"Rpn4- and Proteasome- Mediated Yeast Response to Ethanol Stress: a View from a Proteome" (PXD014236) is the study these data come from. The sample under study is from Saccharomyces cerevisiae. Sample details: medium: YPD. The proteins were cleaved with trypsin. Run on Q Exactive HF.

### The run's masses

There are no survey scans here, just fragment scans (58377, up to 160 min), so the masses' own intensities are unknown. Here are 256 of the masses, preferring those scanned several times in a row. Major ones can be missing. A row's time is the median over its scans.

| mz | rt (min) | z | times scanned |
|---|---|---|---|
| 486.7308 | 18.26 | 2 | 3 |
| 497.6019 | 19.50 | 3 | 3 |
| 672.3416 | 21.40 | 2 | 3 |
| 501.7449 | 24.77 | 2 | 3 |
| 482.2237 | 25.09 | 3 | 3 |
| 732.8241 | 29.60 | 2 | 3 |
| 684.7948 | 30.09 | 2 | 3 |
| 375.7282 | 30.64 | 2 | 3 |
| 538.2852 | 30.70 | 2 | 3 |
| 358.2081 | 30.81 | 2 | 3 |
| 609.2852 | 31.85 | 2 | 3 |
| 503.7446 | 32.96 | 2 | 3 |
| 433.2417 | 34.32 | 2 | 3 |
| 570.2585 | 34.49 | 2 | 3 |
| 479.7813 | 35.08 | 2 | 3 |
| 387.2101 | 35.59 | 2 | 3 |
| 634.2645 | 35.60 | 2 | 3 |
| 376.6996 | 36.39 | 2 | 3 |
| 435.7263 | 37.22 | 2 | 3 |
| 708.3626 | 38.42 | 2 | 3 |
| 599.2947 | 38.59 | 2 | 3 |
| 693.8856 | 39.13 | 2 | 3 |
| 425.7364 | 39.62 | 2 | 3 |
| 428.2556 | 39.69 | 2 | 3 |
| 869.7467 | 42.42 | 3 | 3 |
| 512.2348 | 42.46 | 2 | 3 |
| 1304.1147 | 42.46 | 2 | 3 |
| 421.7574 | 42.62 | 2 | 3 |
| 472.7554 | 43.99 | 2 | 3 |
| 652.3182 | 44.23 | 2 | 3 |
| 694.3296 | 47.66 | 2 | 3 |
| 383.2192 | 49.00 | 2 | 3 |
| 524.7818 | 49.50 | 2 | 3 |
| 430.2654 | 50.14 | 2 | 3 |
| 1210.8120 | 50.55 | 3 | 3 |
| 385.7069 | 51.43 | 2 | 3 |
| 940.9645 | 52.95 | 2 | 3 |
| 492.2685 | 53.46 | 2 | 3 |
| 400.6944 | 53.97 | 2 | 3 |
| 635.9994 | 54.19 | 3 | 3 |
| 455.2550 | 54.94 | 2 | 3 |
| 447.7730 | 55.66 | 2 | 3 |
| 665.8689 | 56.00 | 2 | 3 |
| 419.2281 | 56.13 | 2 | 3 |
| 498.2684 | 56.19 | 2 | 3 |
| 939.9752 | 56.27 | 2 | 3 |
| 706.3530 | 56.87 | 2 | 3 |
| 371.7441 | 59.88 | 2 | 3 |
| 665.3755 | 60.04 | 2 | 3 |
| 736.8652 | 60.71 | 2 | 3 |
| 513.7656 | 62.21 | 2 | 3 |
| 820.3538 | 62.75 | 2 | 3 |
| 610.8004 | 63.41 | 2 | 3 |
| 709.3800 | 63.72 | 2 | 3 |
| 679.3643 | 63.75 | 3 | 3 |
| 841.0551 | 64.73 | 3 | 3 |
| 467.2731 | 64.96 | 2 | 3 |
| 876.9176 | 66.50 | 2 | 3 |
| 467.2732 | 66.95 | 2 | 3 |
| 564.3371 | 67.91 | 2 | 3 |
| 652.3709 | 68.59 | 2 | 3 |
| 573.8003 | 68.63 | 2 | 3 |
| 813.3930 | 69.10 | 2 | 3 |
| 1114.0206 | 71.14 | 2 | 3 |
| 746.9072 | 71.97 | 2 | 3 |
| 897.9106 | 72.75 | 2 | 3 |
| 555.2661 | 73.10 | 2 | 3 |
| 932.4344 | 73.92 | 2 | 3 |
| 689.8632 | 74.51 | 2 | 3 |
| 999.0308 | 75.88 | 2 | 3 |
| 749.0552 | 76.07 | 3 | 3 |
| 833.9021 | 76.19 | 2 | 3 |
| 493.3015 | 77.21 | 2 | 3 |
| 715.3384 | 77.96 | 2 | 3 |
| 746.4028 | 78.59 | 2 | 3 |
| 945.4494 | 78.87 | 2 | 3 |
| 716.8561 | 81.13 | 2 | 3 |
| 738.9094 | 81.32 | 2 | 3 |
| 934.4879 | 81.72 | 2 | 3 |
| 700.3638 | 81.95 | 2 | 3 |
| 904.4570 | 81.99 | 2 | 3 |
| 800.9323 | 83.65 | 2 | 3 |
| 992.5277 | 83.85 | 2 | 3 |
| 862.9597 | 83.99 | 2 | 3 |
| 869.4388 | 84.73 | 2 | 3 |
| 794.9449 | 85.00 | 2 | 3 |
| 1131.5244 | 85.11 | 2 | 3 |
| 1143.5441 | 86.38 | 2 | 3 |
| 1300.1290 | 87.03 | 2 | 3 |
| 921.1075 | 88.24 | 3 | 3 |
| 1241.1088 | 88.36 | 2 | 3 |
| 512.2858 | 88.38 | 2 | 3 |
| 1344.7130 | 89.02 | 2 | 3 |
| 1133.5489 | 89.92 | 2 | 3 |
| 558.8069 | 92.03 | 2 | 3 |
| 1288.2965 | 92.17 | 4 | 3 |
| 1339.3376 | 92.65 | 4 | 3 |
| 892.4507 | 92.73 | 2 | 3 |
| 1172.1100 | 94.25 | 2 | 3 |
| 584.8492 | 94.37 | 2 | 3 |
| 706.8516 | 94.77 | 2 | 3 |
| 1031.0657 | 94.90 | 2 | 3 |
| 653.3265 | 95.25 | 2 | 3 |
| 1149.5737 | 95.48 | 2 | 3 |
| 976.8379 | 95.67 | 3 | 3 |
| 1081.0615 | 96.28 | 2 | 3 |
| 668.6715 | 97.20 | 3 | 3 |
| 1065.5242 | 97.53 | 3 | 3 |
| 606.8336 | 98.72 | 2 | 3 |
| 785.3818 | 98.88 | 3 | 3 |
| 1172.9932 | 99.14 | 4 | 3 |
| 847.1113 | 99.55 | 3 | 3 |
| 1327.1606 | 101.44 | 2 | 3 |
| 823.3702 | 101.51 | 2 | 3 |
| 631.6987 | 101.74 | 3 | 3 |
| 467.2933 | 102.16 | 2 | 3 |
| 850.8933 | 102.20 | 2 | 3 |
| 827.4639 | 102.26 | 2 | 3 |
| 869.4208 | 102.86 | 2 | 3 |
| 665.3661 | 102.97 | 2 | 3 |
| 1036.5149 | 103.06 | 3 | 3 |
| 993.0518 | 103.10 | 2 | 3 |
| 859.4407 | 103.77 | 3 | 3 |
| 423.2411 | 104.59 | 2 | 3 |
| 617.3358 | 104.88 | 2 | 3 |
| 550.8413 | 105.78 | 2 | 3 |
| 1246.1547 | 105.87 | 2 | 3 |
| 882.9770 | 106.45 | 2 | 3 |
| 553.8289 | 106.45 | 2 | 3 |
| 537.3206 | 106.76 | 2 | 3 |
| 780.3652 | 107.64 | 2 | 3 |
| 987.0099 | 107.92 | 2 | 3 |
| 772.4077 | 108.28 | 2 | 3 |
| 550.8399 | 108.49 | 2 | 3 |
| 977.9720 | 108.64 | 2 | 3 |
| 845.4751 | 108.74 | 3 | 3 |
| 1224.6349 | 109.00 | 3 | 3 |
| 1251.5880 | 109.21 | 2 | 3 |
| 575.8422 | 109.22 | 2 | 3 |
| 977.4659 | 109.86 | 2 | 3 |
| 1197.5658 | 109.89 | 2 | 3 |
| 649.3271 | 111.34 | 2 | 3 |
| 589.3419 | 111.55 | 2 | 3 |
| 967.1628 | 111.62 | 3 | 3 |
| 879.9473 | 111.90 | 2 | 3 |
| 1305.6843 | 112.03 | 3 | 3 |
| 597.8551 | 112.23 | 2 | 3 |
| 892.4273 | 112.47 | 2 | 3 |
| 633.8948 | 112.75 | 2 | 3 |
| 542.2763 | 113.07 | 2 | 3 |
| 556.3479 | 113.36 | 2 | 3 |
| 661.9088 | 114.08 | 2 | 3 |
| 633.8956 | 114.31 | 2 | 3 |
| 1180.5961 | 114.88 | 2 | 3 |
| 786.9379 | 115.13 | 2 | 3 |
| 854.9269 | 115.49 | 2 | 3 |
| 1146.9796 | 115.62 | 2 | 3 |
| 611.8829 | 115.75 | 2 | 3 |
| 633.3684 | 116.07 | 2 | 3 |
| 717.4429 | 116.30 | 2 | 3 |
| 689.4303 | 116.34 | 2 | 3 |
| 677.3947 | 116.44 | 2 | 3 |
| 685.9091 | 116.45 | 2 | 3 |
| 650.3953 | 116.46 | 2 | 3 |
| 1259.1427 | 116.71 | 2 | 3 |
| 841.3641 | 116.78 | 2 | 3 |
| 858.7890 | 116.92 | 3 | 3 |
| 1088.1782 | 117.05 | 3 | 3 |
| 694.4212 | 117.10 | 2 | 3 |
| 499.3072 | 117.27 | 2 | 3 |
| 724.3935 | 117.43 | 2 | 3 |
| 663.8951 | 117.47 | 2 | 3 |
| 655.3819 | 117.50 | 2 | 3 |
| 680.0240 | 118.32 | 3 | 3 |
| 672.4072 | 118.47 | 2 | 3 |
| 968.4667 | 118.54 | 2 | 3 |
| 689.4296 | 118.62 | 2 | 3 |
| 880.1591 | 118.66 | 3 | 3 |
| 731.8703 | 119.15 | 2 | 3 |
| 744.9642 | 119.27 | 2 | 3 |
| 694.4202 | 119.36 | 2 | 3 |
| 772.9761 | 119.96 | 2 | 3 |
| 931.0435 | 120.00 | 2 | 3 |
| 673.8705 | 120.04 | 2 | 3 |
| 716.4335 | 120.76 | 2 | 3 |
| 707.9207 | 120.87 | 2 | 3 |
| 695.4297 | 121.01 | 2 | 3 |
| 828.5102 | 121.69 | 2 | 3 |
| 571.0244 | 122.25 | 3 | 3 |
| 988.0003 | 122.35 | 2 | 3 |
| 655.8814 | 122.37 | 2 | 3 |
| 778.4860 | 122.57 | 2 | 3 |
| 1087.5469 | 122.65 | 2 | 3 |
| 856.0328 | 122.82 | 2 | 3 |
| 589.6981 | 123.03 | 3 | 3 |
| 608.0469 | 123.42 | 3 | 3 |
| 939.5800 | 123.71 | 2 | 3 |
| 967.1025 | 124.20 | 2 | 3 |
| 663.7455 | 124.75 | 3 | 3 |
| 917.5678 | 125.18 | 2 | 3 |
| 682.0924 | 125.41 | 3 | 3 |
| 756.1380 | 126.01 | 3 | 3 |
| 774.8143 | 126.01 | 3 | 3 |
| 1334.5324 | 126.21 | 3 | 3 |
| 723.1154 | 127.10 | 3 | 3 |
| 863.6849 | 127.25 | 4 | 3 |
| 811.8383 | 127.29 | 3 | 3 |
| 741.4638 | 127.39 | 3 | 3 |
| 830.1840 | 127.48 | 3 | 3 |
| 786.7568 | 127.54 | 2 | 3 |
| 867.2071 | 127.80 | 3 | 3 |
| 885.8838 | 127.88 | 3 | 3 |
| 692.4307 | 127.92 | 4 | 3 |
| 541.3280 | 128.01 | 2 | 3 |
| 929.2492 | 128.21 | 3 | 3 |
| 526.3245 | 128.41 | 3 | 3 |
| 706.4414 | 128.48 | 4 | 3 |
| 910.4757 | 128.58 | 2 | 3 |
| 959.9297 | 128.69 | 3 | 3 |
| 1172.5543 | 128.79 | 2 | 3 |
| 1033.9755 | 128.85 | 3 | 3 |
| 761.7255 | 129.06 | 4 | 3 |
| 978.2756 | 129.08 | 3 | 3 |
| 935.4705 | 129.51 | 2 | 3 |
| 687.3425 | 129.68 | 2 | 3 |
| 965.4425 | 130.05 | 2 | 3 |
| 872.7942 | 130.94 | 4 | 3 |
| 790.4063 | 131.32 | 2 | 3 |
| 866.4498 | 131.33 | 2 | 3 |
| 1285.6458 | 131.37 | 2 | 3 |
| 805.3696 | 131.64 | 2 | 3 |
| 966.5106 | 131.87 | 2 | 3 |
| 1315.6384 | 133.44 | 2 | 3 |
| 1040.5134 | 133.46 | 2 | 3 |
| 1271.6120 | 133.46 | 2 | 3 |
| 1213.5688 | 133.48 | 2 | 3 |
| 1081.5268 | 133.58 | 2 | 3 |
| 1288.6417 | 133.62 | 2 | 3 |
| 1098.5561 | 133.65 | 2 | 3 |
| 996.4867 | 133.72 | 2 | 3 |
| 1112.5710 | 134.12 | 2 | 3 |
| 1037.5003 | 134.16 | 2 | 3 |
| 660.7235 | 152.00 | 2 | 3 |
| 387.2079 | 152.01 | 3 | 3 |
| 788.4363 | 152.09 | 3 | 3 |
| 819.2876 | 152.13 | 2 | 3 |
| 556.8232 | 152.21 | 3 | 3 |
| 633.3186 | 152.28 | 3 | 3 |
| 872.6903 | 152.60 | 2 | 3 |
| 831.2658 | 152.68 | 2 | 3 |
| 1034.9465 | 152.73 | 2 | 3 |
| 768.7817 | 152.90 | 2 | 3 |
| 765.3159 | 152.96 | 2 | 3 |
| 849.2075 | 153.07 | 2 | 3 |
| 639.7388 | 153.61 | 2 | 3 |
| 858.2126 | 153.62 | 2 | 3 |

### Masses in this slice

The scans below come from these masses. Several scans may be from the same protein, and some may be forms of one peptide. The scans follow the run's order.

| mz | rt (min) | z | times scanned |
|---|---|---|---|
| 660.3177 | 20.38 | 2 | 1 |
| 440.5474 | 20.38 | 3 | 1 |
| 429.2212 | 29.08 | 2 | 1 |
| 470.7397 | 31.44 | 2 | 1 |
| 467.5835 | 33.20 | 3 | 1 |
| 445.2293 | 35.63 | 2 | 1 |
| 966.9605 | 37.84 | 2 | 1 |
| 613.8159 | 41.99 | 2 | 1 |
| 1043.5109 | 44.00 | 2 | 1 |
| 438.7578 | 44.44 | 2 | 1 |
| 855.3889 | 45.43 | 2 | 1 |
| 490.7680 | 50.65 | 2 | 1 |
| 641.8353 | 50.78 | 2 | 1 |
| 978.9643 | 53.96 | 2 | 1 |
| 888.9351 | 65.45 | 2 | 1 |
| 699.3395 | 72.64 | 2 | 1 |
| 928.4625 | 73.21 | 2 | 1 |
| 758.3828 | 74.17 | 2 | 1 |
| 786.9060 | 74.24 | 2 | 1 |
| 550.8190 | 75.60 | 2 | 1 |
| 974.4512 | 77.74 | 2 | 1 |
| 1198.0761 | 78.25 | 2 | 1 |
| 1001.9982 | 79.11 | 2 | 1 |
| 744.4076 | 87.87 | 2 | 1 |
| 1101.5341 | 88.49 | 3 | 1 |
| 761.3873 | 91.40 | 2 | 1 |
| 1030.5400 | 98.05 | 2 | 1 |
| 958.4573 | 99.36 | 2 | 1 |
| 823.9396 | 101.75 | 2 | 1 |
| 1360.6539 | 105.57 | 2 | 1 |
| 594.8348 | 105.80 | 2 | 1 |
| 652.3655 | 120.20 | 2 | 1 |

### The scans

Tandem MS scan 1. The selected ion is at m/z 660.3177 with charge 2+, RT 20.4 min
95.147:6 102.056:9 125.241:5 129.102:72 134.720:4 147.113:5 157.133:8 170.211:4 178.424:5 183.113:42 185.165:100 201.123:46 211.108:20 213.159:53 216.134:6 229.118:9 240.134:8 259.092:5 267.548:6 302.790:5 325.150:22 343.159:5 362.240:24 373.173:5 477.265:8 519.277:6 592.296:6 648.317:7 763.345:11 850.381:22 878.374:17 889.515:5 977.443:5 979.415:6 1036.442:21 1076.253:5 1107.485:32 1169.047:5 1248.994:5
Candidates, best first:
1) VLAGEEEDDSKK - secure, 99%
Source protein: Calcium/calmodulin-dependent protein kinase II (CMK2, P22517)
Explained peaks: 147.113 [y(1)]; 362.240 [y(3)]; 477.265 [y(4)]; 592.296 [y(5)]; 850.381 [y(7)]; 979.415 [y(8)]; 1036.442 [y(9)]; 1107.485 [y(10)]; 213.159 [b(2)]; 129.102 [y(1)-H2O]; 185.165 [a(2)]; 216.134 [SK internal]; 259.092 [EE internal]; 102.056 [immonium E]

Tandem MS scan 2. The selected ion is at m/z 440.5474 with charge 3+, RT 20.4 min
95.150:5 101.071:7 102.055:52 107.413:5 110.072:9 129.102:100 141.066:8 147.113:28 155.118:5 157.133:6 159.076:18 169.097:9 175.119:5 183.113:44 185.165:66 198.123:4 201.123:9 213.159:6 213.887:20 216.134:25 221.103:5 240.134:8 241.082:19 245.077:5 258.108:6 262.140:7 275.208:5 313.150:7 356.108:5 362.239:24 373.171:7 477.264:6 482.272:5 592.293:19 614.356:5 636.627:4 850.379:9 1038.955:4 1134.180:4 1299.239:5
Same neutral mass as scan 1, in a different charge state and at about the same time. Recurring here: scan 1's b(2), y(1), y(3), y(4), y(5) and y(7).
Candidates, best first:
1) VLAGEEEDDSKK - secure, 99%
Source protein: Calcium/calmodulin-dependent protein kinase II (CMK2, P22517)
Explained peaks: 147.113 [y(1)]; 275.208 [y(2)]; 362.239 [y(3)]; 477.264 [y(4)]; 592.293 [y(5)]; 850.379 [y(7)]; 213.159 [b(2)]; 129.102 [y(1)-H2O]; 185.165 [a(2)]; 258.108 [AGE internal]; 102.055 [immonium E]

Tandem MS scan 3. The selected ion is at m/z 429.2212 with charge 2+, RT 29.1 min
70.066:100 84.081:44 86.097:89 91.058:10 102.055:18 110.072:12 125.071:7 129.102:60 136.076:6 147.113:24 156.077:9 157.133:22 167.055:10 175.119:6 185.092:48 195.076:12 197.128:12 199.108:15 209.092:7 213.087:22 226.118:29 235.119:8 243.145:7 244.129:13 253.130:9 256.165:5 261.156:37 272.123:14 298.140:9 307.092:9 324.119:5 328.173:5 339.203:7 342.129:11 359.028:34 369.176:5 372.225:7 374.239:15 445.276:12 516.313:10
Candidates, best first:
1) DPEAALNK - secure, 99%
Source protein: Aldehyde reductase YPR1 (YPR1, Q12458)
Explained peaks: 147.113 [y(1)]; 261.156 [y(2)]; 374.239 [y(3)]; 445.276 [y(4)]; 516.313 [y(5)]; 213.087 [b(2)]; 342.129 [b(3)]; 129.102 [y(1)-H2O]; 243.145 [y(2)-H2O]; 244.129 [y(2)-NH3]; 195.076 [b(2)-H2O]; 324.119 [b(3)-H2O]; 185.092 [a(2)]; 256.165 [AAL internal]; 272.123 [EAA internal]; 298.140 [PEA internal]; 369.176 [PEAA internal]; 70.066 [immonium P]; 84.081 [immonium K-NH3]; 86.097 [immonium L/I]; 102.055 [immonium E]

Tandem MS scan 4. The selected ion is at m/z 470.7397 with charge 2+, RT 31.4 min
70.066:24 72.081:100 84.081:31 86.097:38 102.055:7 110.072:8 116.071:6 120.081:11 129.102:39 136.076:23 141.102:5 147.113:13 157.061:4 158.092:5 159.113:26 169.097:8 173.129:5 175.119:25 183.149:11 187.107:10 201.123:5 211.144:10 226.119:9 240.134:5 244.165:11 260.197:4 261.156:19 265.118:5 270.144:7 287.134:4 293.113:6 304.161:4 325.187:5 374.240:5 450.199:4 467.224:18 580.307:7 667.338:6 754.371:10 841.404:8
Candidates, best first:
1) VSSSLYER - secure, 99%
Source protein: Proteasome subunit beta type-3 (PUP3, P25451)
Explained peaks: 175.119 [y(1)]; 304.161 [y(2)]; 467.224 [y(3)]; 580.307 [y(4)]; 667.338 [y(5)]; 754.371 [y(6)]; 841.404 [y(7)]; 187.107 [b(2)]; 158.092 [y(1)-NH3]; 287.134 [y(2)-NH3]; 450.199 [y(3)-NH3]; 169.097 [b(2)-H2O]; 159.113 [a(2)]; 173.129 [SL-CO internal]; 201.123 [SL internal]; 265.118 [YE-CO internal]; 293.113 [YE internal]; 72.081 [immonium V]; 86.097 [immonium L/I]; 102.055 [immonium E]; 136.076 [immonium Y]

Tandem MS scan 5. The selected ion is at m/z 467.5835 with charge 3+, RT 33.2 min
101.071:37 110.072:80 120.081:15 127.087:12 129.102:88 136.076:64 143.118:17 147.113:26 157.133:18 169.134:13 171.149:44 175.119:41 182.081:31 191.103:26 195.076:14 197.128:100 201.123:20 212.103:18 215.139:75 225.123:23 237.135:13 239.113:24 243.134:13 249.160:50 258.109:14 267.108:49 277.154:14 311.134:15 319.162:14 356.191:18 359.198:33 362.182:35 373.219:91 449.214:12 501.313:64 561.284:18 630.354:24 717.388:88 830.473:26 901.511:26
Candidates, best first:
1) EIQEALSEKPTR - secure, 99%
Source protein: DNA-directed RNA polymerase III subunit RPC4 (RPC53, P25441)
Explained peaks: 175.119 [y(1)]; 373.219 [y(3)]; 501.313 [y(4)]; 630.354 [y(5)]; 717.388 [y(6)]; 359.198 [y(6)²⁺]; 830.473 [y(7)]; 901.511 [y(8)]; 243.134 [b(2)]; 356.191 [y(3)-NH3]; 225.123 [b(2)-H2O]; 215.139 [a(2)]; 101.071 [immonium Q]

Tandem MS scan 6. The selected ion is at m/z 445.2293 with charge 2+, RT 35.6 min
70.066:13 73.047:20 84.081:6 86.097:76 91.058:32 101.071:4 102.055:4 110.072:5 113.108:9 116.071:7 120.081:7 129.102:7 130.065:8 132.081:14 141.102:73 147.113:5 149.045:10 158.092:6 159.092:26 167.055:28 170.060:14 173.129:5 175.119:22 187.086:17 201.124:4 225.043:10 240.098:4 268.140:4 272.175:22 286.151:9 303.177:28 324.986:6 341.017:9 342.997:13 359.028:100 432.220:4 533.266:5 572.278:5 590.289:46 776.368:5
Candidates, best first:
1) LWGTEQR - secure, 99%
Source protein: Aldehyde reductase YPR1 (YPR1, Q12458)
Explained peaks: 175.119 [y(1)]; 303.177 [y(2)]; 432.220 [y(3)]; 533.266 [y(4)]; 590.289 [y(5)]; 776.368 [y(6)]; 158.092 [y(1)-NH3]; 286.151 [y(2)-NH3]; 572.278 [y(5)-H2O]; 272.175 [a(2)]; 86.097 [immonium L/I]; 101.071 [immonium Q]; 102.055 [immonium E]; 159.092 [immonium W]

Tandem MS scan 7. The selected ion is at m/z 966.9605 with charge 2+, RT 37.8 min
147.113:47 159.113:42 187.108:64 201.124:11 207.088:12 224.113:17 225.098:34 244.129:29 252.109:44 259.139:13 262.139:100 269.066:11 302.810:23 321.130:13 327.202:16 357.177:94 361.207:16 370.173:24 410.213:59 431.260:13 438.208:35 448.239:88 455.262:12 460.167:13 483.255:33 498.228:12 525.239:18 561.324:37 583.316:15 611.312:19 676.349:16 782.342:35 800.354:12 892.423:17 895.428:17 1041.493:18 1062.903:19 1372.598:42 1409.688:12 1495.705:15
Candidates, best first:
1) SVNHSSSTLQTDDISVDK - secure, 99%
Source protein: Actin cytoskeleton-regulatory complex protein PAN1 (PAN1, P32521)
Explained peaks: 147.113 [y(1)]; 262.139 [y(2)]; 361.207 [y(3)]; 448.239 [y(4)]; 561.324 [y(5)]; 676.349 [y(6)]; 892.423 [y(8)]; 1495.705 [y(14)]; 187.108 [b(2)]; 438.208 [b(4)]; 525.239 [b(5)]; 800.354 [b(8)]; 1041.493 [b(10)]; 1372.598 [b(13)]; 244.129 [y(2)-H2O]; 782.342 [b(8)-H2O]; 895.428 [b(9)-H2O]; 159.113 [a(2)]; 410.213 [a(4)]; 201.124 [IS internal]; 207.088 [HS-H2O internal]; 224.113 [NH-CO internal]; 225.098 [HS internal]; 252.109 [NH internal]; 460.167 [QTDD internal]

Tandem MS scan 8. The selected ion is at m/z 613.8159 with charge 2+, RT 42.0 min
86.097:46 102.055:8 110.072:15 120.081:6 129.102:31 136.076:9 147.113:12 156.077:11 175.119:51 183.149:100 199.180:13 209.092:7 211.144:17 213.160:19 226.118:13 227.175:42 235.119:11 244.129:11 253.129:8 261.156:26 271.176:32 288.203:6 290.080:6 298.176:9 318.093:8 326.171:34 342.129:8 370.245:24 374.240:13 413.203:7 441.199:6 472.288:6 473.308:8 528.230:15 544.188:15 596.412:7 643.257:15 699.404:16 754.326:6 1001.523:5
Candidates, best first:
1) PISDDPEVINK - secure, 99%
Source protein: Nicotinamidase (PNC1, P53184)
Explained peaks: 147.113 [y(1)]; 261.156 [y(2)]; 374.240 [y(3)]; 473.308 [y(4)]; 699.404 [y(6)]; 211.144 [b(2)]; 298.176 [b(3)]; 413.203 [b(4)]; 528.230 [b(5)]; 754.326 [b(7)]; 129.102 [y(1)-H2O]; 244.129 [y(2)-NH3]; 183.149 [a(2)]; 213.160 [VI internal]; 318.093 [SDD internal]; 326.171 [PEV internal]; 342.129 [DPE internal]; 441.199 [DPEV internal]; 86.097 [immonium L/I]; 102.055 [immonium E]

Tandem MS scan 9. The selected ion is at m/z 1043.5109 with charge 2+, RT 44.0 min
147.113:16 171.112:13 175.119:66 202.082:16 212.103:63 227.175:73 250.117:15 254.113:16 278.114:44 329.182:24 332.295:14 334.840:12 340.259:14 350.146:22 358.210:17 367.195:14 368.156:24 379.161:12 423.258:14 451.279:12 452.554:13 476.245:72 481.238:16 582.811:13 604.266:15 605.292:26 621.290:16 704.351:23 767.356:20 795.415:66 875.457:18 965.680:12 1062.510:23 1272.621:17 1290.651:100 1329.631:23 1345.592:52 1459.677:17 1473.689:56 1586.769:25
Candidates, best first:
1) NPSSIIGSGPNGEITENDRK via the M+1 peak - probable, 90%
Source protein: Actin cytoskeleton-regulatory complex protein PAN1 (PAN1, P32521)
Explained peaks: 147.113 [y(1)]; 875.457 [y(7)]; 1272.621 [y(11)]; 1329.631 [y(12)]; 1473.689 [y(14)]; 1586.769 [y(15)]; 212.103 [b(2)]; 368.156 [b(4)-H2O]; 481.238 [b(5)-H2O]; 202.082 [GSG internal]

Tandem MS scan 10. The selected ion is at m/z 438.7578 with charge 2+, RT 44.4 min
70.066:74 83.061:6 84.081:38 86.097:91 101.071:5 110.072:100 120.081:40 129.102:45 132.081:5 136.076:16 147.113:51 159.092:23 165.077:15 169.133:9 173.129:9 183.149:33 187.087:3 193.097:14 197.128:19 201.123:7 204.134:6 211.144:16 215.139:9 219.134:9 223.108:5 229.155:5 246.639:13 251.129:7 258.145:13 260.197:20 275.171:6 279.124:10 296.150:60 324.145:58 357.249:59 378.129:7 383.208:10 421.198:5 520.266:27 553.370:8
Candidates, best first:
1) HWPVPLK - secure, 99%
Source protein: Aldehyde reductase YPR1 (YPR1, Q12458)
Explained peaks: 147.113 [y(1)]; 260.197 [y(2)]; 357.249 [y(3)]; 553.370 [y(5)]; 324.145 [b(2)]; 421.198 [b(3)]; 520.266 [b(4)]; 129.102 [y(1)-H2O]; 296.150 [a(2)]; 169.133 [PV-CO internal]; 183.149 [PL-CO internal]; 197.128 [PV internal]; 211.144 [PL internal]; 383.208 [WPV internal]; 70.066 [immonium P]; 84.081 [immonium K-NH3]; 86.097 [immonium L/I]; 110.072 [immonium H]; 159.092 [immonium W]

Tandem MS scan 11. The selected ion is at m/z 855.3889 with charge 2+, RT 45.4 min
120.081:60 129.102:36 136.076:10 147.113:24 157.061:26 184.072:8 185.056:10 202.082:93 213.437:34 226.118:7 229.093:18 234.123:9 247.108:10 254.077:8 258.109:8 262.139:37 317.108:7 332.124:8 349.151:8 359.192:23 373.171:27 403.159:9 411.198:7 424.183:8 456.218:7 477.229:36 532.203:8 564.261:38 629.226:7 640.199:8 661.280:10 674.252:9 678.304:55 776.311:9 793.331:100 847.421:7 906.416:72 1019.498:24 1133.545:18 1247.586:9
Candidates, best first:
1) SNFNNNLIDNSSQDK - secure, 99%
Source protein: Actin cytoskeleton-regulatory complex protein PAN1 (PAN1, P32521)
Explained peaks: 147.113 [y(1)]; 262.139 [y(2)]; 477.229 [y(4)]; 564.261 [y(5)]; 678.304 [y(6)]; 793.331 [y(7)]; 906.416 [y(8)]; 1019.498 [y(9)]; 1133.545 [y(10)]; 1247.586 [y(11)]; 202.082 [b(2)]; 349.151 [b(3)]; 129.102 [y(1)-H2O]; 373.171 [y(3)-NH3]; 661.280 [y(6)-NH3]; 776.311 [y(7)-NH3]; 184.072 [b(2)-H2O]; 185.056 [b(2)-NH3]; 332.124 [b(3)-NH3]; 674.252 [b(6)-NH3]; 229.093 [NN internal]; 317.108 [DNS internal]; 456.218 [NNNL internal]; 120.081 [immonium F]

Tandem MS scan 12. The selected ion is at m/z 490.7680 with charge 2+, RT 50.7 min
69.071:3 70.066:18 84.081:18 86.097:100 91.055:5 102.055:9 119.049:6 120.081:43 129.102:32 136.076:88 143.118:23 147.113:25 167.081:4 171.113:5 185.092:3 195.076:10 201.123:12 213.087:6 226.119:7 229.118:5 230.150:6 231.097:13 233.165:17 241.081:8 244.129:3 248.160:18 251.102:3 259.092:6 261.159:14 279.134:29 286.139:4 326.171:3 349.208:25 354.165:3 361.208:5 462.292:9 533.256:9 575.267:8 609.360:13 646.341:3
Candidates, best first:
1) EEIFITTK - secure, 99%
Source protein: Aldehyde reductase YPR1 (YPR1, Q12458)
Explained peaks: 147.113 [y(1)]; 248.160 [y(2)]; 349.208 [y(3)]; 462.292 [y(4)]; 609.360 [y(5)]; 259.092 [b(2)]; 129.102 [y(1)-H2O]; 230.150 [y(2)-H2O]; 241.081 [b(2)-H2O]; 354.165 [b(3)-H2O]; 102.055 [a(1)]; 231.097 [a(2)]; 233.165 [IF-CO internal]; 261.159 [IF internal]; 84.081 [immonium K-NH3]; 86.097 [immonium L/I]; 120.081 [immonium F]

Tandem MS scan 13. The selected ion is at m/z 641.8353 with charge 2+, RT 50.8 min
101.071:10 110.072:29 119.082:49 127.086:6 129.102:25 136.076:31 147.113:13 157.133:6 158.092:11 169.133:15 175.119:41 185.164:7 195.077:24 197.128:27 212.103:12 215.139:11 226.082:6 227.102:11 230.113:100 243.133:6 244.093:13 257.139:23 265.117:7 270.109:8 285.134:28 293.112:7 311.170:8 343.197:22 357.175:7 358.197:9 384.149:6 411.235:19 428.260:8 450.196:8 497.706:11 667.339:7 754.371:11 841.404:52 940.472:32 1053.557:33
Relative to scan 4, the neutral mass is about 342.19 Da heavier. Shared peaks include scan 4's y(1), y(5), y(6) and y(7).
Candidates, best first:
1) TQLVSSSLYER - secure, 99%
Source protein: Proteasome subunit beta type-3 (PUP3, P25451)
Explained peaks: 175.119 [y(1)]; 667.339 [y(5)]; 754.371 [y(6)]; 841.404 [y(7)]; 940.472 [y(8)]; 1053.557 [y(9)]; 230.113 [b(2)]; 343.197 [b(3)]; 158.092 [y(1)-NH3]; 450.196 [y(3)-NH3]; 212.103 [b(2)-H2O]; 265.117 [YE-CO internal]; 293.112 [YE internal]; 101.071 [immonium Q]; 136.076 [immonium Y]

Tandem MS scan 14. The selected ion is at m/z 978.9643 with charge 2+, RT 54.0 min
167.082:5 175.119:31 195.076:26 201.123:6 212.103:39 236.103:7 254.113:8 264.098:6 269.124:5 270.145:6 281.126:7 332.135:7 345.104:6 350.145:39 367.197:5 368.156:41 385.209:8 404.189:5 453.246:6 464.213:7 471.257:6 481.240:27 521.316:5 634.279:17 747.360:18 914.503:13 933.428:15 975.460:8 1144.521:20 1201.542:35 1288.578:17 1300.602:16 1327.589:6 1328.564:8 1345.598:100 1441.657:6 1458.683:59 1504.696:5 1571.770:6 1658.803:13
Candidates, best first:
1) NPSSIIGSGPNGEITENDR - secure, 99%
Source protein: Actin cytoskeleton-regulatory complex protein PAN1 (PAN1, P32521)
Explained peaks: 175.119 [y(1)]; 404.189 [y(3)]; 634.279 [y(5)]; 747.360 [y(6)]; 933.428 [y(8)]; 1144.521 [y(10)]; 1201.542 [y(11)]; 1288.578 [y(12)]; 1345.598 [y(13)]; 1458.683 [y(14)]; 1571.770 [y(15)]; 1658.803 [y(16)]; 212.103 [b(2)]; 1327.589 [y(13)-H2O]; 1328.564 [y(13)-NH3]; 1441.657 [y(14)-NH3]; 195.076 [b(2)-NH3]; 281.126 [b(3)-H2O]; 368.156 [b(4)-H2O]; 481.240 [b(5)-H2O]; 201.123 [SI internal]; 269.124 [GPN internal]; 385.209 [PSSI internal]

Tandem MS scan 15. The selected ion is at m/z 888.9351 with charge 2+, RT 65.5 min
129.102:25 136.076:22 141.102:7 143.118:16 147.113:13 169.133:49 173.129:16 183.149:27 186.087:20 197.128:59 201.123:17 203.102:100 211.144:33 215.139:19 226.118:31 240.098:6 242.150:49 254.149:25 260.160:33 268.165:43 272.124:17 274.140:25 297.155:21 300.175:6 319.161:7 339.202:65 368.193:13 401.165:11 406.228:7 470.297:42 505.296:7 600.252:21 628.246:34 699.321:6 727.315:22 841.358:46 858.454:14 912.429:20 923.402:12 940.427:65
Candidates, best first:
1) DNFGGHVNVPQAAPVAPS - probable, 90%
Source protein: Actin cytoskeleton-regulatory complex protein PAN1 (PAN1, P32521)
Explained peaks: 203.102 [y(2)]; 274.140 [y(3)]; 628.246 [b(6)]; 727.315 [b(7)]; 841.358 [b(8)]; 940.427 [b(9)]; 923.402 [b(9)-NH3]; 600.252 [a(6)]; 699.321 [a(7)]; 912.429 [a(9)]; 268.165 [APV internal]; 297.155 [PQA internal]; 339.202 [AAPV internal]; 368.193 [PQAA internal]

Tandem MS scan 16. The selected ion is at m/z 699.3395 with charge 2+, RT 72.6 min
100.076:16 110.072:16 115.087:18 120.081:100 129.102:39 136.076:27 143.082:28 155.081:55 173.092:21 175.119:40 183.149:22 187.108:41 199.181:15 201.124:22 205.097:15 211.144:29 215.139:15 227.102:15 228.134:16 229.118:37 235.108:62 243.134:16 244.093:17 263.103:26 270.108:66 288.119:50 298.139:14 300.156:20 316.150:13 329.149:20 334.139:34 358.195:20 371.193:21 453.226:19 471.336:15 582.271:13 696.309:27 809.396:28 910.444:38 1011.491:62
Candidates, best first:
1) ATDVTTLNEMFR - secure, 99%
Source protein: Proteasome subunit beta type-3 (PUP3, P25451)
Explained peaks: 175.119 [y(1)]; 453.226 [y(3)]; 582.271 [y(4)]; 696.309 [y(5)]; 809.396 [y(6)]; 910.444 [y(7)]; 1011.491 [y(8)]; 173.092 [b(2)]; 288.119 [b(3)]; 155.081 [b(2)-H2O]; 270.108 [b(3)-H2O]; 201.124 [VT internal]; 215.139 [TL internal]; 228.134 [LN internal]; 244.093 [NE internal]; 298.139 [TDV-H2O internal]; 316.150 [TDV internal]; 120.081 [immonium F]

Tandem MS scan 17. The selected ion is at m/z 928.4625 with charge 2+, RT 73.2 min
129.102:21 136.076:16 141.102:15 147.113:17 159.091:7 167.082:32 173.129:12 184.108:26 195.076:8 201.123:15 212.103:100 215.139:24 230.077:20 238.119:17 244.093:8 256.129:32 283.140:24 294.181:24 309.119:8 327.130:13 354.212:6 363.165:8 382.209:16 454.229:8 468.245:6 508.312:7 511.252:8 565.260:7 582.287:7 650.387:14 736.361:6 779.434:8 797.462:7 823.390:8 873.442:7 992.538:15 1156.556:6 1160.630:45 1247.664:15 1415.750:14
Candidates, best first:
1) NDPNPASPANVEAATLFK - secure, 99%
Source protein: Ubiquitin-conjugating enzyme E2 2 (RAD6, P06104)
Explained peaks: 147.113 [y(1)]; 294.181 [y(2)]; 508.312 [y(4)]; 650.387 [y(6)]; 779.434 [y(7)]; 992.538 [y(9)]; 1160.630 [y(11)]; 1247.664 [y(12)]; 1415.750 [y(14)]; 230.077 [b(2)]; 327.130 [b(3)]; 129.102 [y(1)-H2O]; 309.119 [b(3)-H2O]; 238.119 [PAS-H2O internal]; 256.129 [PAS internal]; 283.140 [NPA internal]; 382.209 [PANV internal]; 511.252 [PANVE internal]; 582.287 [PANVEA internal]

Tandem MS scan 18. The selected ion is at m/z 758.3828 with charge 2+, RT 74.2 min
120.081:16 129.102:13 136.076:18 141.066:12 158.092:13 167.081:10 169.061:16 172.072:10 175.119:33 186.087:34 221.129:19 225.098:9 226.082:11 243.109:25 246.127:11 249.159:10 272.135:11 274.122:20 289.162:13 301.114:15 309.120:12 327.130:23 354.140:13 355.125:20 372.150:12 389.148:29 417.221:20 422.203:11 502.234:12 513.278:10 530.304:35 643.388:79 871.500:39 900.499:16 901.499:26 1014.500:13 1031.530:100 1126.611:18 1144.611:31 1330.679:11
Candidates, best first:
1) ANGEIC[+57.0215]LDILQNR - secure, 99%
Source protein: Ubiquitin-conjugating enzyme E2 2 (RAD6, P06104)
Explained peaks: 175.119 [y(1)]; 289.162 [y(2)]; 417.221 [y(3)]; 530.304 [y(4)]; 643.388 [y(5)]; 871.500 [y(7)]; 1031.530 [y(8)]; 1144.611 [y(9)]; 1330.679 [y(11)]; 186.087 [b(2)]; 243.109 [b(3)]; 372.150 [b(4)]; 272.135 [y(2)-NH3]; 513.278 [y(4)-NH3]; 1014.500 [y(8)-NH3]; 1126.611 [y(9)-H2O]; 169.061 [b(2)-NH3]; 225.098 [b(3)-H2O]; 226.082 [b(3)-NH3]; 354.140 [b(4)-H2O]; 355.125 [b(4)-NH3]; 158.092 [a(2)]; 172.072 [NG internal]; 246.127 [IC[+57.0215]-CO internal]; 274.122 [IC[+57.0215] internal]; 301.114 [NGE internal]; 389.148 [C[+57.0215]LD internal]; 502.234 [IC[+57.0215]LD internal]

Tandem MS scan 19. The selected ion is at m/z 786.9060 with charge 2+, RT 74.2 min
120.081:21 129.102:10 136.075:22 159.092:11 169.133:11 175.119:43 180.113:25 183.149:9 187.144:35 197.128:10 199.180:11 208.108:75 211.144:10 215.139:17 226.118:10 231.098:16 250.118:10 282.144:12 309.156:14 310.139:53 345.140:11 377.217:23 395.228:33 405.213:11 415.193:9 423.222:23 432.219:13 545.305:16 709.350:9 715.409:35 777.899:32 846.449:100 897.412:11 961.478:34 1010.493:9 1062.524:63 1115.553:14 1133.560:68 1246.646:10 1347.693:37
Candidates, best first:
1) QPTLATDMGLLQER - secure, 99%
Source protein: ATP synthase subunit beta, mitochondrial (ATP2, P00830)
Explained peaks: 175.119 [y(1)]; 432.219 [y(3)]; 545.305 [y(4)]; 715.409 [y(6)]; 846.449 [y(7)]; 961.478 [y(8)]; 1062.524 [y(9)]; 1133.560 [y(10)]; 1246.646 [y(11)]; 1347.693 [y(12)]; 226.118 [b(2)]; 415.193 [y(3)-NH3]; 1115.553 [y(10)-H2O]; 208.108 [b(2)-H2O]; 309.156 [b(3)-H2O]; 310.139 [b(3)-NH3]; 423.222 [b(4)-NH3]; 709.350 [b(7)-H2O]; 897.412 [b(9)-H2O]; 1010.493 [b(10)-H2O]; 777.899 [precursor-H2O²⁺]; 187.144 [TL-CO internal]; 197.128 [TL-H2O internal]; 215.139 [TL internal]

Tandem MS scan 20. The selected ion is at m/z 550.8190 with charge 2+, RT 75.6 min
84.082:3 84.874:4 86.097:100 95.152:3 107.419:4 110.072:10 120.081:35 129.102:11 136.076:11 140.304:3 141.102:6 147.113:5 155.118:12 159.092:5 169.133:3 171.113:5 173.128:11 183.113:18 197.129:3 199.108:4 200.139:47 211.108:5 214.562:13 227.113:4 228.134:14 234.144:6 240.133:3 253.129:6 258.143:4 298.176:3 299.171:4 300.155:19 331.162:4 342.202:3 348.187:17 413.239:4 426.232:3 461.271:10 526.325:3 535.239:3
Candidates, best first:
1) NLADLIINSK - secure, 99%
Source protein: Probable 26S proteasome subunit YTA6 (YTA6, P40328)
Explained peaks: 147.113 [y(1)]; 234.144 [y(2)]; 348.187 [y(3)]; 461.271 [y(4)]; 228.134 [b(2)]; 299.171 [b(3)]; 129.102 [y(1)-H2O]; 331.162 [y(3)-NH3]; 211.108 [b(2)-NH3]; 200.139 [a(2)]; 300.155 [LAD internal]; 342.202 [DLI internal]; 413.239 [LADL internal]; 84.082 [immonium K-NH3]; 86.097 [immonium L/I]

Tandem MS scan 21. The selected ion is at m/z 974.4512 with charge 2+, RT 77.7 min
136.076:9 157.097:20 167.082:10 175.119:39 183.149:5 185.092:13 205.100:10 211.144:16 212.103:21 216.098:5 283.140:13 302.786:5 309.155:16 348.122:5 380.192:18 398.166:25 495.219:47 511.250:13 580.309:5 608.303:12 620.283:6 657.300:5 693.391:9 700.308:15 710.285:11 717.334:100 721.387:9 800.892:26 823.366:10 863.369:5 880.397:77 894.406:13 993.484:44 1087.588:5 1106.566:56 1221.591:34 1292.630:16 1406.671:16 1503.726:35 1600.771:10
Candidates, best first:
1) TMDPPNADLIYPAMQDR - secure, 99%
Source protein: Homoserine kinase (THR1, P17423)
Explained peaks: 175.119 [y(1)]; 620.283 [y(5)]; 717.334 [y(6)]; 880.397 [y(7)]; 993.484 [y(8)]; 1106.566 [y(9)]; 1221.591 [y(10)]; 1292.630 [y(11)]; 1406.671 [y(12)]; 1503.726 [y(13)]; 1600.771 [y(14)]; 800.892 [y(14)²⁺]; 348.122 [b(3)]; 700.308 [y(6)-NH3]; 863.369 [y(7)-NH3]; 710.285 [b(7)-NH3]; 205.100 [a(2)]; 212.103 [PN internal]; 283.140 [PNA internal]; 309.155 [PPN internal]; 380.192 [PPNA internal]; 398.166 [PNAD internal]; 495.219 [PPNAD internal]; 511.250 [PNADL internal]; 608.303 [PPNADL internal]; 136.076 [immonium Y]

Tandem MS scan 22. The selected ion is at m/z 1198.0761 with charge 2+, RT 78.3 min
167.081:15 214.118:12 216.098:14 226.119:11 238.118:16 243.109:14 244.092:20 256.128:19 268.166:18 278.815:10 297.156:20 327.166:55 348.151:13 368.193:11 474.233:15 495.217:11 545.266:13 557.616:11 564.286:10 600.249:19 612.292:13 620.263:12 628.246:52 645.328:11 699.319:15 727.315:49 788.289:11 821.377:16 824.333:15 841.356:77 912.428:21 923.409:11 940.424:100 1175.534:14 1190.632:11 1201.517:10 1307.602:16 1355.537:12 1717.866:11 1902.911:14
Relative to scan 15, this peptide measures about 618.28 Da heavier. The peaks in common include that scan's b(6), b(7), b(8) and b(9). Moved by the same mass: that scan's y(2) to 821.377 (y(8) here).
Candidates, best first:
1) DNFGGHVNVPQAAPVAPSAAFSQN - probable, 90%
Source protein: Actin cytoskeleton-regulatory complex protein PAN1 (PAN1, P32521)
Explained peaks: 348.151 [y(3)]; 495.217 [y(4)]; 821.377 [y(8)]; 628.246 [b(6)]; 727.315 [b(7)]; 841.356 [b(8)]; 940.424 [b(9)]; 1307.602 [b(13)]; 243.109 [y(2)-H2O]; 244.092 [y(2)-NH3]; 620.263 [y(6)-NH3]; 824.333 [b(8)-NH3]; 600.249 [a(6)]; 699.319 [a(7)]; 912.428 [a(9)]; 214.118 [VN internal]; 216.098 [SQ internal]; 226.119 [PQ internal]; 238.118 [APS-H2O internal]; 256.128 [APS internal]; 268.166 [APV internal]; 297.156 [PQA internal]; 327.166 [APSA internal]; 368.193 [PQAA internal]; 474.233 [PSAAF internal]

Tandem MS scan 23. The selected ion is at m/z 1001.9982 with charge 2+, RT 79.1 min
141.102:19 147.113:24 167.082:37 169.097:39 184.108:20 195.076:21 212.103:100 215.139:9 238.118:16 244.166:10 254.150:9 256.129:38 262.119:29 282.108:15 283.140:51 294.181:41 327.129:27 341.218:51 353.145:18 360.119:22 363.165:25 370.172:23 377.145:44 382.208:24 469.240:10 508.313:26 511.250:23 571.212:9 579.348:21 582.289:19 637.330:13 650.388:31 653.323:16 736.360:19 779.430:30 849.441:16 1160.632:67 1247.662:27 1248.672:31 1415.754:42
Against scan 17, this peptide measures about 147.07 Da heavier. Recurring here: scan 17's y(1), y(2), y(4), y(6), y(7), y(11), y(12) and y(14). Moved by the same mass: that scan's b(2) to 377.145 (b(3) here).
Candidates, best first:
1) FNDPNPASPANVEAATLFK - secure, 99%
Source protein: Ubiquitin-conjugating enzyme E2 2 (RAD6, P06104)
Explained peaks: 147.113 [y(1)]; 294.181 [y(2)]; 508.313 [y(4)]; 579.348 [y(5)]; 650.388 [y(6)]; 779.430 [y(7)]; 1160.632 [y(11)]; 1247.662 [y(12)]; 1415.754 [y(14)]; 262.119 [b(2)]; 377.145 [b(3)]; 360.119 [b(3)-NH3]; 571.212 [b(5)-NH3]; 238.118 [PAS-H2O internal]; 256.129 [PAS internal]; 283.140 [NPA internal]; 327.129 [NDP internal]; 370.172 [NPAS internal]; 382.208 [PANV internal]; 511.250 [PANVE internal]; 582.289 [PANVEA internal]; 1248.672 [y(12) iso1]

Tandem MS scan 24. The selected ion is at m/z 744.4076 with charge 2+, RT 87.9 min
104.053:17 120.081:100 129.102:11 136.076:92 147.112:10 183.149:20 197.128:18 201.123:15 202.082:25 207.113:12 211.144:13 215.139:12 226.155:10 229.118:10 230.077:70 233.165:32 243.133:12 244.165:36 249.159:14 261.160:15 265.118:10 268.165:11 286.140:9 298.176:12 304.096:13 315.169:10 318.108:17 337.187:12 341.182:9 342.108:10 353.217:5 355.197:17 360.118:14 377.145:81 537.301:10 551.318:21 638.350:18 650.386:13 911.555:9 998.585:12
Candidates, best first:
1) NDFISPLGSLTVPK - probable, 90%
Source protein: Nicotinamidase (PNC1, P53184)
Explained peaks: 147.112 [y(1)]; 244.165 [y(2)]; 911.555 [y(9)]; 998.585 [y(10)]; 230.077 [b(2)]; 377.145 [b(3)]; 129.102 [y(1)-H2O]; 226.155 [y(2)-H2O]; 360.118 [b(3)-NH3]; 202.082 [a(2)]; 183.149 [PL-CO internal]; 197.128 [VP internal]; 201.123 [IS internal]; 211.144 [PL internal]; 215.139 [LT internal]; 233.165 [FI-CO internal]; 261.160 [FI internal]; 268.165 [PLG internal]; 298.176 [ISP internal]; 355.197 [SPLG internal]; 120.081 [immonium F]

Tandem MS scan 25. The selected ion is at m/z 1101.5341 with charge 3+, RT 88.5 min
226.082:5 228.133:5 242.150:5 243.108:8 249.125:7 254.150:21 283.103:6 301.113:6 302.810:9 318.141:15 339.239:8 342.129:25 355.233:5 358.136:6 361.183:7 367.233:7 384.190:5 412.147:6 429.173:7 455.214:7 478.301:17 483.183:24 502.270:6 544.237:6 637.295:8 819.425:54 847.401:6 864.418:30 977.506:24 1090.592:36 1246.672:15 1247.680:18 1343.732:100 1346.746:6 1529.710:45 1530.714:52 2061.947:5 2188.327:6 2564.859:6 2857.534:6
Candidates, best first: not identified

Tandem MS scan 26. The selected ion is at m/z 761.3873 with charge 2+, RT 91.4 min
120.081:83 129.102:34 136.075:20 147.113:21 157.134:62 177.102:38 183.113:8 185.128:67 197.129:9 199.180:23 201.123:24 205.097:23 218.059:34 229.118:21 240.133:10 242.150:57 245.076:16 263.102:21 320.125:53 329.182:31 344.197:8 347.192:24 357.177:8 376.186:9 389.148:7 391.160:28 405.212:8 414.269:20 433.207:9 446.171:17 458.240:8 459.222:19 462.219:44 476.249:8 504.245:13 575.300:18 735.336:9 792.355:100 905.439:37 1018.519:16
Candidates, best first:
1) IAGFDLIGC[+57.0215]IDEAK - secure, 99%
Source protein: Proteasome subunit beta type-3 (PUP3, P25451)
Explained peaks: 147.113 [y(1)]; 347.192 [y(3)]; 462.219 [y(4)]; 575.300 [y(5)]; 735.336 [y(6)]; 792.355 [y(7)]; 905.439 [y(8)]; 1018.519 [y(9)]; 185.128 [b(2)]; 242.150 [b(3)]; 504.245 [b(5)]; 129.102 [y(1)-H2O]; 201.123 [y(2)-NH3]; 329.182 [y(3)-H2O]; 157.134 [a(2)]; 476.249 [a(5)]; 177.102 [GF-CO internal]; 205.097 [GF internal]; 218.059 [GC[+57.0215] internal]; 229.118 [DL internal]; 245.076 [DE internal]; 263.102 [FD internal]; 320.125 [GFD internal]; 376.186 [FDL internal]; 389.148 [C[+57.0215]ID internal]; 391.160 [AGFD internal]; 433.207 [GFDL internal]; 446.171 [GC[+57.0215]ID internal]; 120.081 [immonium F]

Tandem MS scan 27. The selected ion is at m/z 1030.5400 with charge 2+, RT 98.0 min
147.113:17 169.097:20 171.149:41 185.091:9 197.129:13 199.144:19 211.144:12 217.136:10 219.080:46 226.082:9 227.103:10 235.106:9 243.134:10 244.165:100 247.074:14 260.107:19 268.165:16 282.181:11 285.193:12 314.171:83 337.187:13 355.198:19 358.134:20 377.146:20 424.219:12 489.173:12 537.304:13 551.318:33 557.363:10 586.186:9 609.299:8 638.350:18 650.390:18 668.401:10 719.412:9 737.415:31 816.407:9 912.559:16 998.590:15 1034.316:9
Against scan 24, this peptide measures about 572.26 Da heavier. Shared peaks include that scan's y(1), y(2) and y(10).
Candidates, best first:
1) VVDMQNDFISPLGSLTVPK - favoured, 75%
Source protein: Nicotinamidase (PNC1, P53184), if the peptide is right
Explained peaks: 147.113 [y(1)]; 244.165 [y(2)]; 557.363 [y(5)]; 998.590 [y(10)]; 199.144 [b(2)]; 314.171 [b(3)]; 171.149 [a(2)]; 268.165 [PLG internal]; 355.198 [SPLG internal]; 358.134 [QND internal]; 377.146 [NDF internal]; 489.173 [DMQN internal]

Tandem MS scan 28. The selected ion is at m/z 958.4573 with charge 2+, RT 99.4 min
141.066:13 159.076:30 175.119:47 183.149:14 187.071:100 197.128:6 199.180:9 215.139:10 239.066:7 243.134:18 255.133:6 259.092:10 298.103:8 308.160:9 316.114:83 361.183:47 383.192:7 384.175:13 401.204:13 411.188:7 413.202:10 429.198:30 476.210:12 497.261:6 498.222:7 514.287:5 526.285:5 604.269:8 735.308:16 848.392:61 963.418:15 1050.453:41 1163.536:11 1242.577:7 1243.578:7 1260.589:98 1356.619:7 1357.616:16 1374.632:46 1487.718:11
Candidates, best first:
1) GEELINPISDLMQDADR - secure, 99%
Source protein: Nicotinamidase (PNC1, P53184)
Explained peaks: 175.119 [y(1)]; 361.183 [y(3)]; 476.210 [y(4)]; 604.269 [y(5)]; 735.308 [y(6)]; 848.392 [y(7)]; 963.418 [y(8)]; 1050.453 [y(9)]; 1163.536 [y(10)]; 1260.589 [y(11)]; 1374.632 [y(12)]; 1487.718 [y(13)]; 187.071 [b(2)]; 316.114 [b(3)]; 429.198 [b(4)]; 1242.577 [y(11)-H2O]; 1356.619 [y(12)-H2O]; 1357.616 [y(12)-NH3]; 298.103 [b(3)-H2O]; 411.188 [b(4)-H2O]; 159.076 [a(2)]; 401.204 [a(4)]; 215.139 [EL-CO internal]; 243.134 [EL internal]; 259.092 [EE internal]; 413.202 [PISD internal]; 526.285 [PISDL internal]; 1243.578 [y(11)-H2O iso1]

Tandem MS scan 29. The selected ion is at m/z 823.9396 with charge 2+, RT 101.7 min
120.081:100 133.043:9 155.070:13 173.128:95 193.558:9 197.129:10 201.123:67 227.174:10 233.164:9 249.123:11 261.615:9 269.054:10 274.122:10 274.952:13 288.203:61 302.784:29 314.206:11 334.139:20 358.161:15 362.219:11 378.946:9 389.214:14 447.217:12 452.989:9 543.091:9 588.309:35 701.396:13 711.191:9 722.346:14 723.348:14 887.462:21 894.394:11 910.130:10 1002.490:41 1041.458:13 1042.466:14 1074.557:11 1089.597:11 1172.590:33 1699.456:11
Candidates, best first:
1) SIIEDFQILGQDIR - probable, 90%
Source protein: Probable 26S proteasome subunit YTA6 (YTA6, P40328)
Explained peaks: 288.203 [y(2)]; 588.309 [y(5)]; 701.396 [y(6)]; 1089.597 [y(9)]; 201.123 [b(2)]; 314.206 [b(3)]; 173.128 [a(2)]; 227.174 [II internal]; 358.161 [IED internal]; 120.081 [immonium F]

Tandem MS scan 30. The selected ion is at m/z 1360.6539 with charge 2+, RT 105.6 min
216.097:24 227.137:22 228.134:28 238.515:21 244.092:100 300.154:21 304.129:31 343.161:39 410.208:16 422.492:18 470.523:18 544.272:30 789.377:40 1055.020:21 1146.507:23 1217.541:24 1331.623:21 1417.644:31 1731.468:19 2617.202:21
Candidates, best first:
1) NEVSSFIDAINLSIANQDSSANDAPK - probable, 90%
Source protein: Actin cytoskeleton-regulatory complex protein PAN1 (PAN1, P32521)
Explained peaks: 544.272 [y(5)]; 789.377 [y(8)]; 1146.507 [y(11)]; 1217.541 [y(12)]; 1417.644 [y(14)]; 244.092 [b(2)]; 343.161 [b(3)]; 227.137 [y(2)-NH3]; 216.097 [a(2)]; 228.134 [IN internal]; 300.154 [IDA internal]

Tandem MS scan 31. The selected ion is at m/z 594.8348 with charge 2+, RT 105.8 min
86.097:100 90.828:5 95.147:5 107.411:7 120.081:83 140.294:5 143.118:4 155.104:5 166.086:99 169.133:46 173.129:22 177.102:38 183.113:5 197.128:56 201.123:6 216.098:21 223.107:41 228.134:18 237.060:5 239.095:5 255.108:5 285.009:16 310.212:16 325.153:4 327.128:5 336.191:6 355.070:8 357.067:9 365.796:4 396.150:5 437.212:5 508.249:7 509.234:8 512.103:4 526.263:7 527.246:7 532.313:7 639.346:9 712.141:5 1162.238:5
Candidates, best first:
1) LNTGASIPVLGF - probable, 85%
Source protein: Aldehyde reductase YPR1 (YPR1, Q12458)
Explained peaks: 166.086 [y(1)]; 223.107 [y(2)]; 336.191 [y(3)]; 532.313 [y(5)]; 228.134 [b(2)]; 526.263 [b(6)-H2O]; 527.246 [b(6)-NH3]; 639.346 [b(7)-H2O]; 169.133 [PV-CO internal]; 173.129 [SI-CO internal]; 183.113 [SI-H2O internal]; 197.128 [PV internal]; 201.123 [SI internal]; 216.098 [NT internal]; 310.212 [IPV internal]; 86.097 [immonium L/I]; 120.081 [immonium F]

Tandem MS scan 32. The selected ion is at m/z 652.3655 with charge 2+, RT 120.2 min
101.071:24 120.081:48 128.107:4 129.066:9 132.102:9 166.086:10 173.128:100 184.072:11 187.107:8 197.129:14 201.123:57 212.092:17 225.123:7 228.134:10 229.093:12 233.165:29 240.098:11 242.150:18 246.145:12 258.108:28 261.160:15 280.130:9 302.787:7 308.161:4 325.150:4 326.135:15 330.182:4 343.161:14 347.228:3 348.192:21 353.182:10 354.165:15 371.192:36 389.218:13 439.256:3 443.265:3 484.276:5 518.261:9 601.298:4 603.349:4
Candidates, best first:
1) TVFIQELINNI - uncertain, 55%
Source protein: ATP synthase subunit beta, mitochondrial (ATP2, P00830), if the peptide is right
Explained peaks: 132.102 [y(1)]; 246.145 [y(2)]; 201.123 [b(2)]; 348.192 [b(3)]; 228.134 [y(2)-H2O]; 343.161 [y(3)-NH3]; 330.182 [b(3)-H2O]; 443.265 [b(4)-H2O]; 173.128 [a(2)]; 229.093 [NN internal]; 233.165 [FI-CO internal]; 240.098 [QE-H2O internal]; 242.150 [IQ internal]; 258.108 [QE internal]; 261.160 [FI internal]; 353.182 [IQE-H2O internal]; 371.192 [IQE internal]; 389.218 [FIQ internal]; 484.276 [IQEL internal]; 518.261 [FIQE internal]; 101.071 [immonium Q]; 120.081 [immonium F]

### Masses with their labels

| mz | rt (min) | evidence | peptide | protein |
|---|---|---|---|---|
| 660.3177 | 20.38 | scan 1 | VLAGEEEDDSKK | CMK2 |
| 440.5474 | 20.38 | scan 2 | VLAGEEEDDSKK | CMK2 |
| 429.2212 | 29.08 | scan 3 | DPEAALNK | YPR1 |
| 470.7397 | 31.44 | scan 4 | VSSSLYER | PUP3 |
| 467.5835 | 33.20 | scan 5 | EIQEALSEKPTR | RPC53 |
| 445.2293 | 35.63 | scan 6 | LWGTEQR | YPR1 |
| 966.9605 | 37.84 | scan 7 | SVNHSSSTLQTDDISVDK | PAN1 |
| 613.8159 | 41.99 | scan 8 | PISDDPEVINK | PNC1 |
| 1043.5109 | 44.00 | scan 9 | NPSSIIGSGPNGEITENDRK via the M+1 peak | PAN1 |
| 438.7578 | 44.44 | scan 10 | HWPVPLK | YPR1 |
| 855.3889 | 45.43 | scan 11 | SNFNNNLIDNSSQDK | PAN1 |
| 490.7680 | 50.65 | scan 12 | EEIFITTK | YPR1 |
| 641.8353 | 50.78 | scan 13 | TQLVSSSLYER | PUP3 |
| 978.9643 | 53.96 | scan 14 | NPSSIIGSGPNGEITENDR | PAN1 |
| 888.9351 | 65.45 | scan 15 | DNFGGHVNVPQAAPVAPS | PAN1 |
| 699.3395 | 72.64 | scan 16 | ATDVTTLNEMFR | PUP3 |
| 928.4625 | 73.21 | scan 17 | NDPNPASPANVEAATLFK | RAD6 |
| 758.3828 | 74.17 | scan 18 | ANGEIC[+57.0215]LDILQNR | RAD6 |
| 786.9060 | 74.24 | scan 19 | QPTLATDMGLLQER | ATP2 |
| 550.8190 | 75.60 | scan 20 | NLADLIINSK | YTA6 |
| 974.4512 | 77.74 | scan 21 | TMDPPNADLIYPAMQDR | THR1 |
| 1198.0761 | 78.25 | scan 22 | DNFGGHVNVPQAAPVAPSAAFSQN | PAN1 |
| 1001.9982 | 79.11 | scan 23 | FNDPNPASPANVEAATLFK | RAD6 |
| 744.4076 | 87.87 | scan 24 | NDFISPLGSLTVPK | PNC1 |
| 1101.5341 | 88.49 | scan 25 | unlabelled | - |
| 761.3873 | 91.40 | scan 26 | IAGFDLIGC[+57.0215]IDEAK | PUP3 |
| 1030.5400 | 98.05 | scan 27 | VVDMQNDFISPLGSLTVPK (uncertain) | PNC1, if the peptide is right |
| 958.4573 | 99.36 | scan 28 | GEELINPISDLMQDADR | PNC1 |
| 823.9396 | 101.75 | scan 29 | SIIEDFQILGQDIR | YTA6 |
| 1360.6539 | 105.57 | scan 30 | NEVSSFIDAINLSIANQDSSANDAPK | PAN1 |
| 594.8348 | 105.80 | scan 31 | LNTGASIPVLGF | YPR1 |
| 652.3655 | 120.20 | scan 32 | TVFIQELINNI (uncertain) | ATP2, if the peptide is right |

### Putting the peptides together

- Scans 3, 6, 10, 12 and 31: 5 peptides of Aldehyde reductase YPR1 (YPR1, Q12458). These scans cover residues 14-25, 74-96 and 112-118 of its 312 residues.
- Scans 4, 13, 16 and 26: 4 peptides of Proteasome subunit beta type-3 (PUP3, P25451). These scans cover residues 57-68, 88-98 and 121-134 of its 205 residues.
- Scans 7, 9, 11, 14, 15, 22 and 30: 7 peptides of Actin cytoskeleton-regulatory complex protein PAN1 (PAN1, P32521). These scans cover residues 354-379, 581-595, 753-770, 855-874 and 1189-1212 of its 1480 residues.
- Scans 8, 24 and 28: 3 peptides of Nicotinamidase (PNC1, P53184). These scans cover residues 11-41 and 191-201 of its 216 residues. Scan 27 may belong here too.
- Scans 17, 18 and 23: 3 peptides of Ubiquitin-conjugating enzyme E2 2 (RAD6, P06104). These scans cover residues 83-95 and 113-131 of its 172 residues.
- Scans 20 and 29: 2 peptides of Probable 26S proteasome subunit YTA6 (YTA6, P40328). These scans cover residues 31-40 and 91-104 of its 754 residues.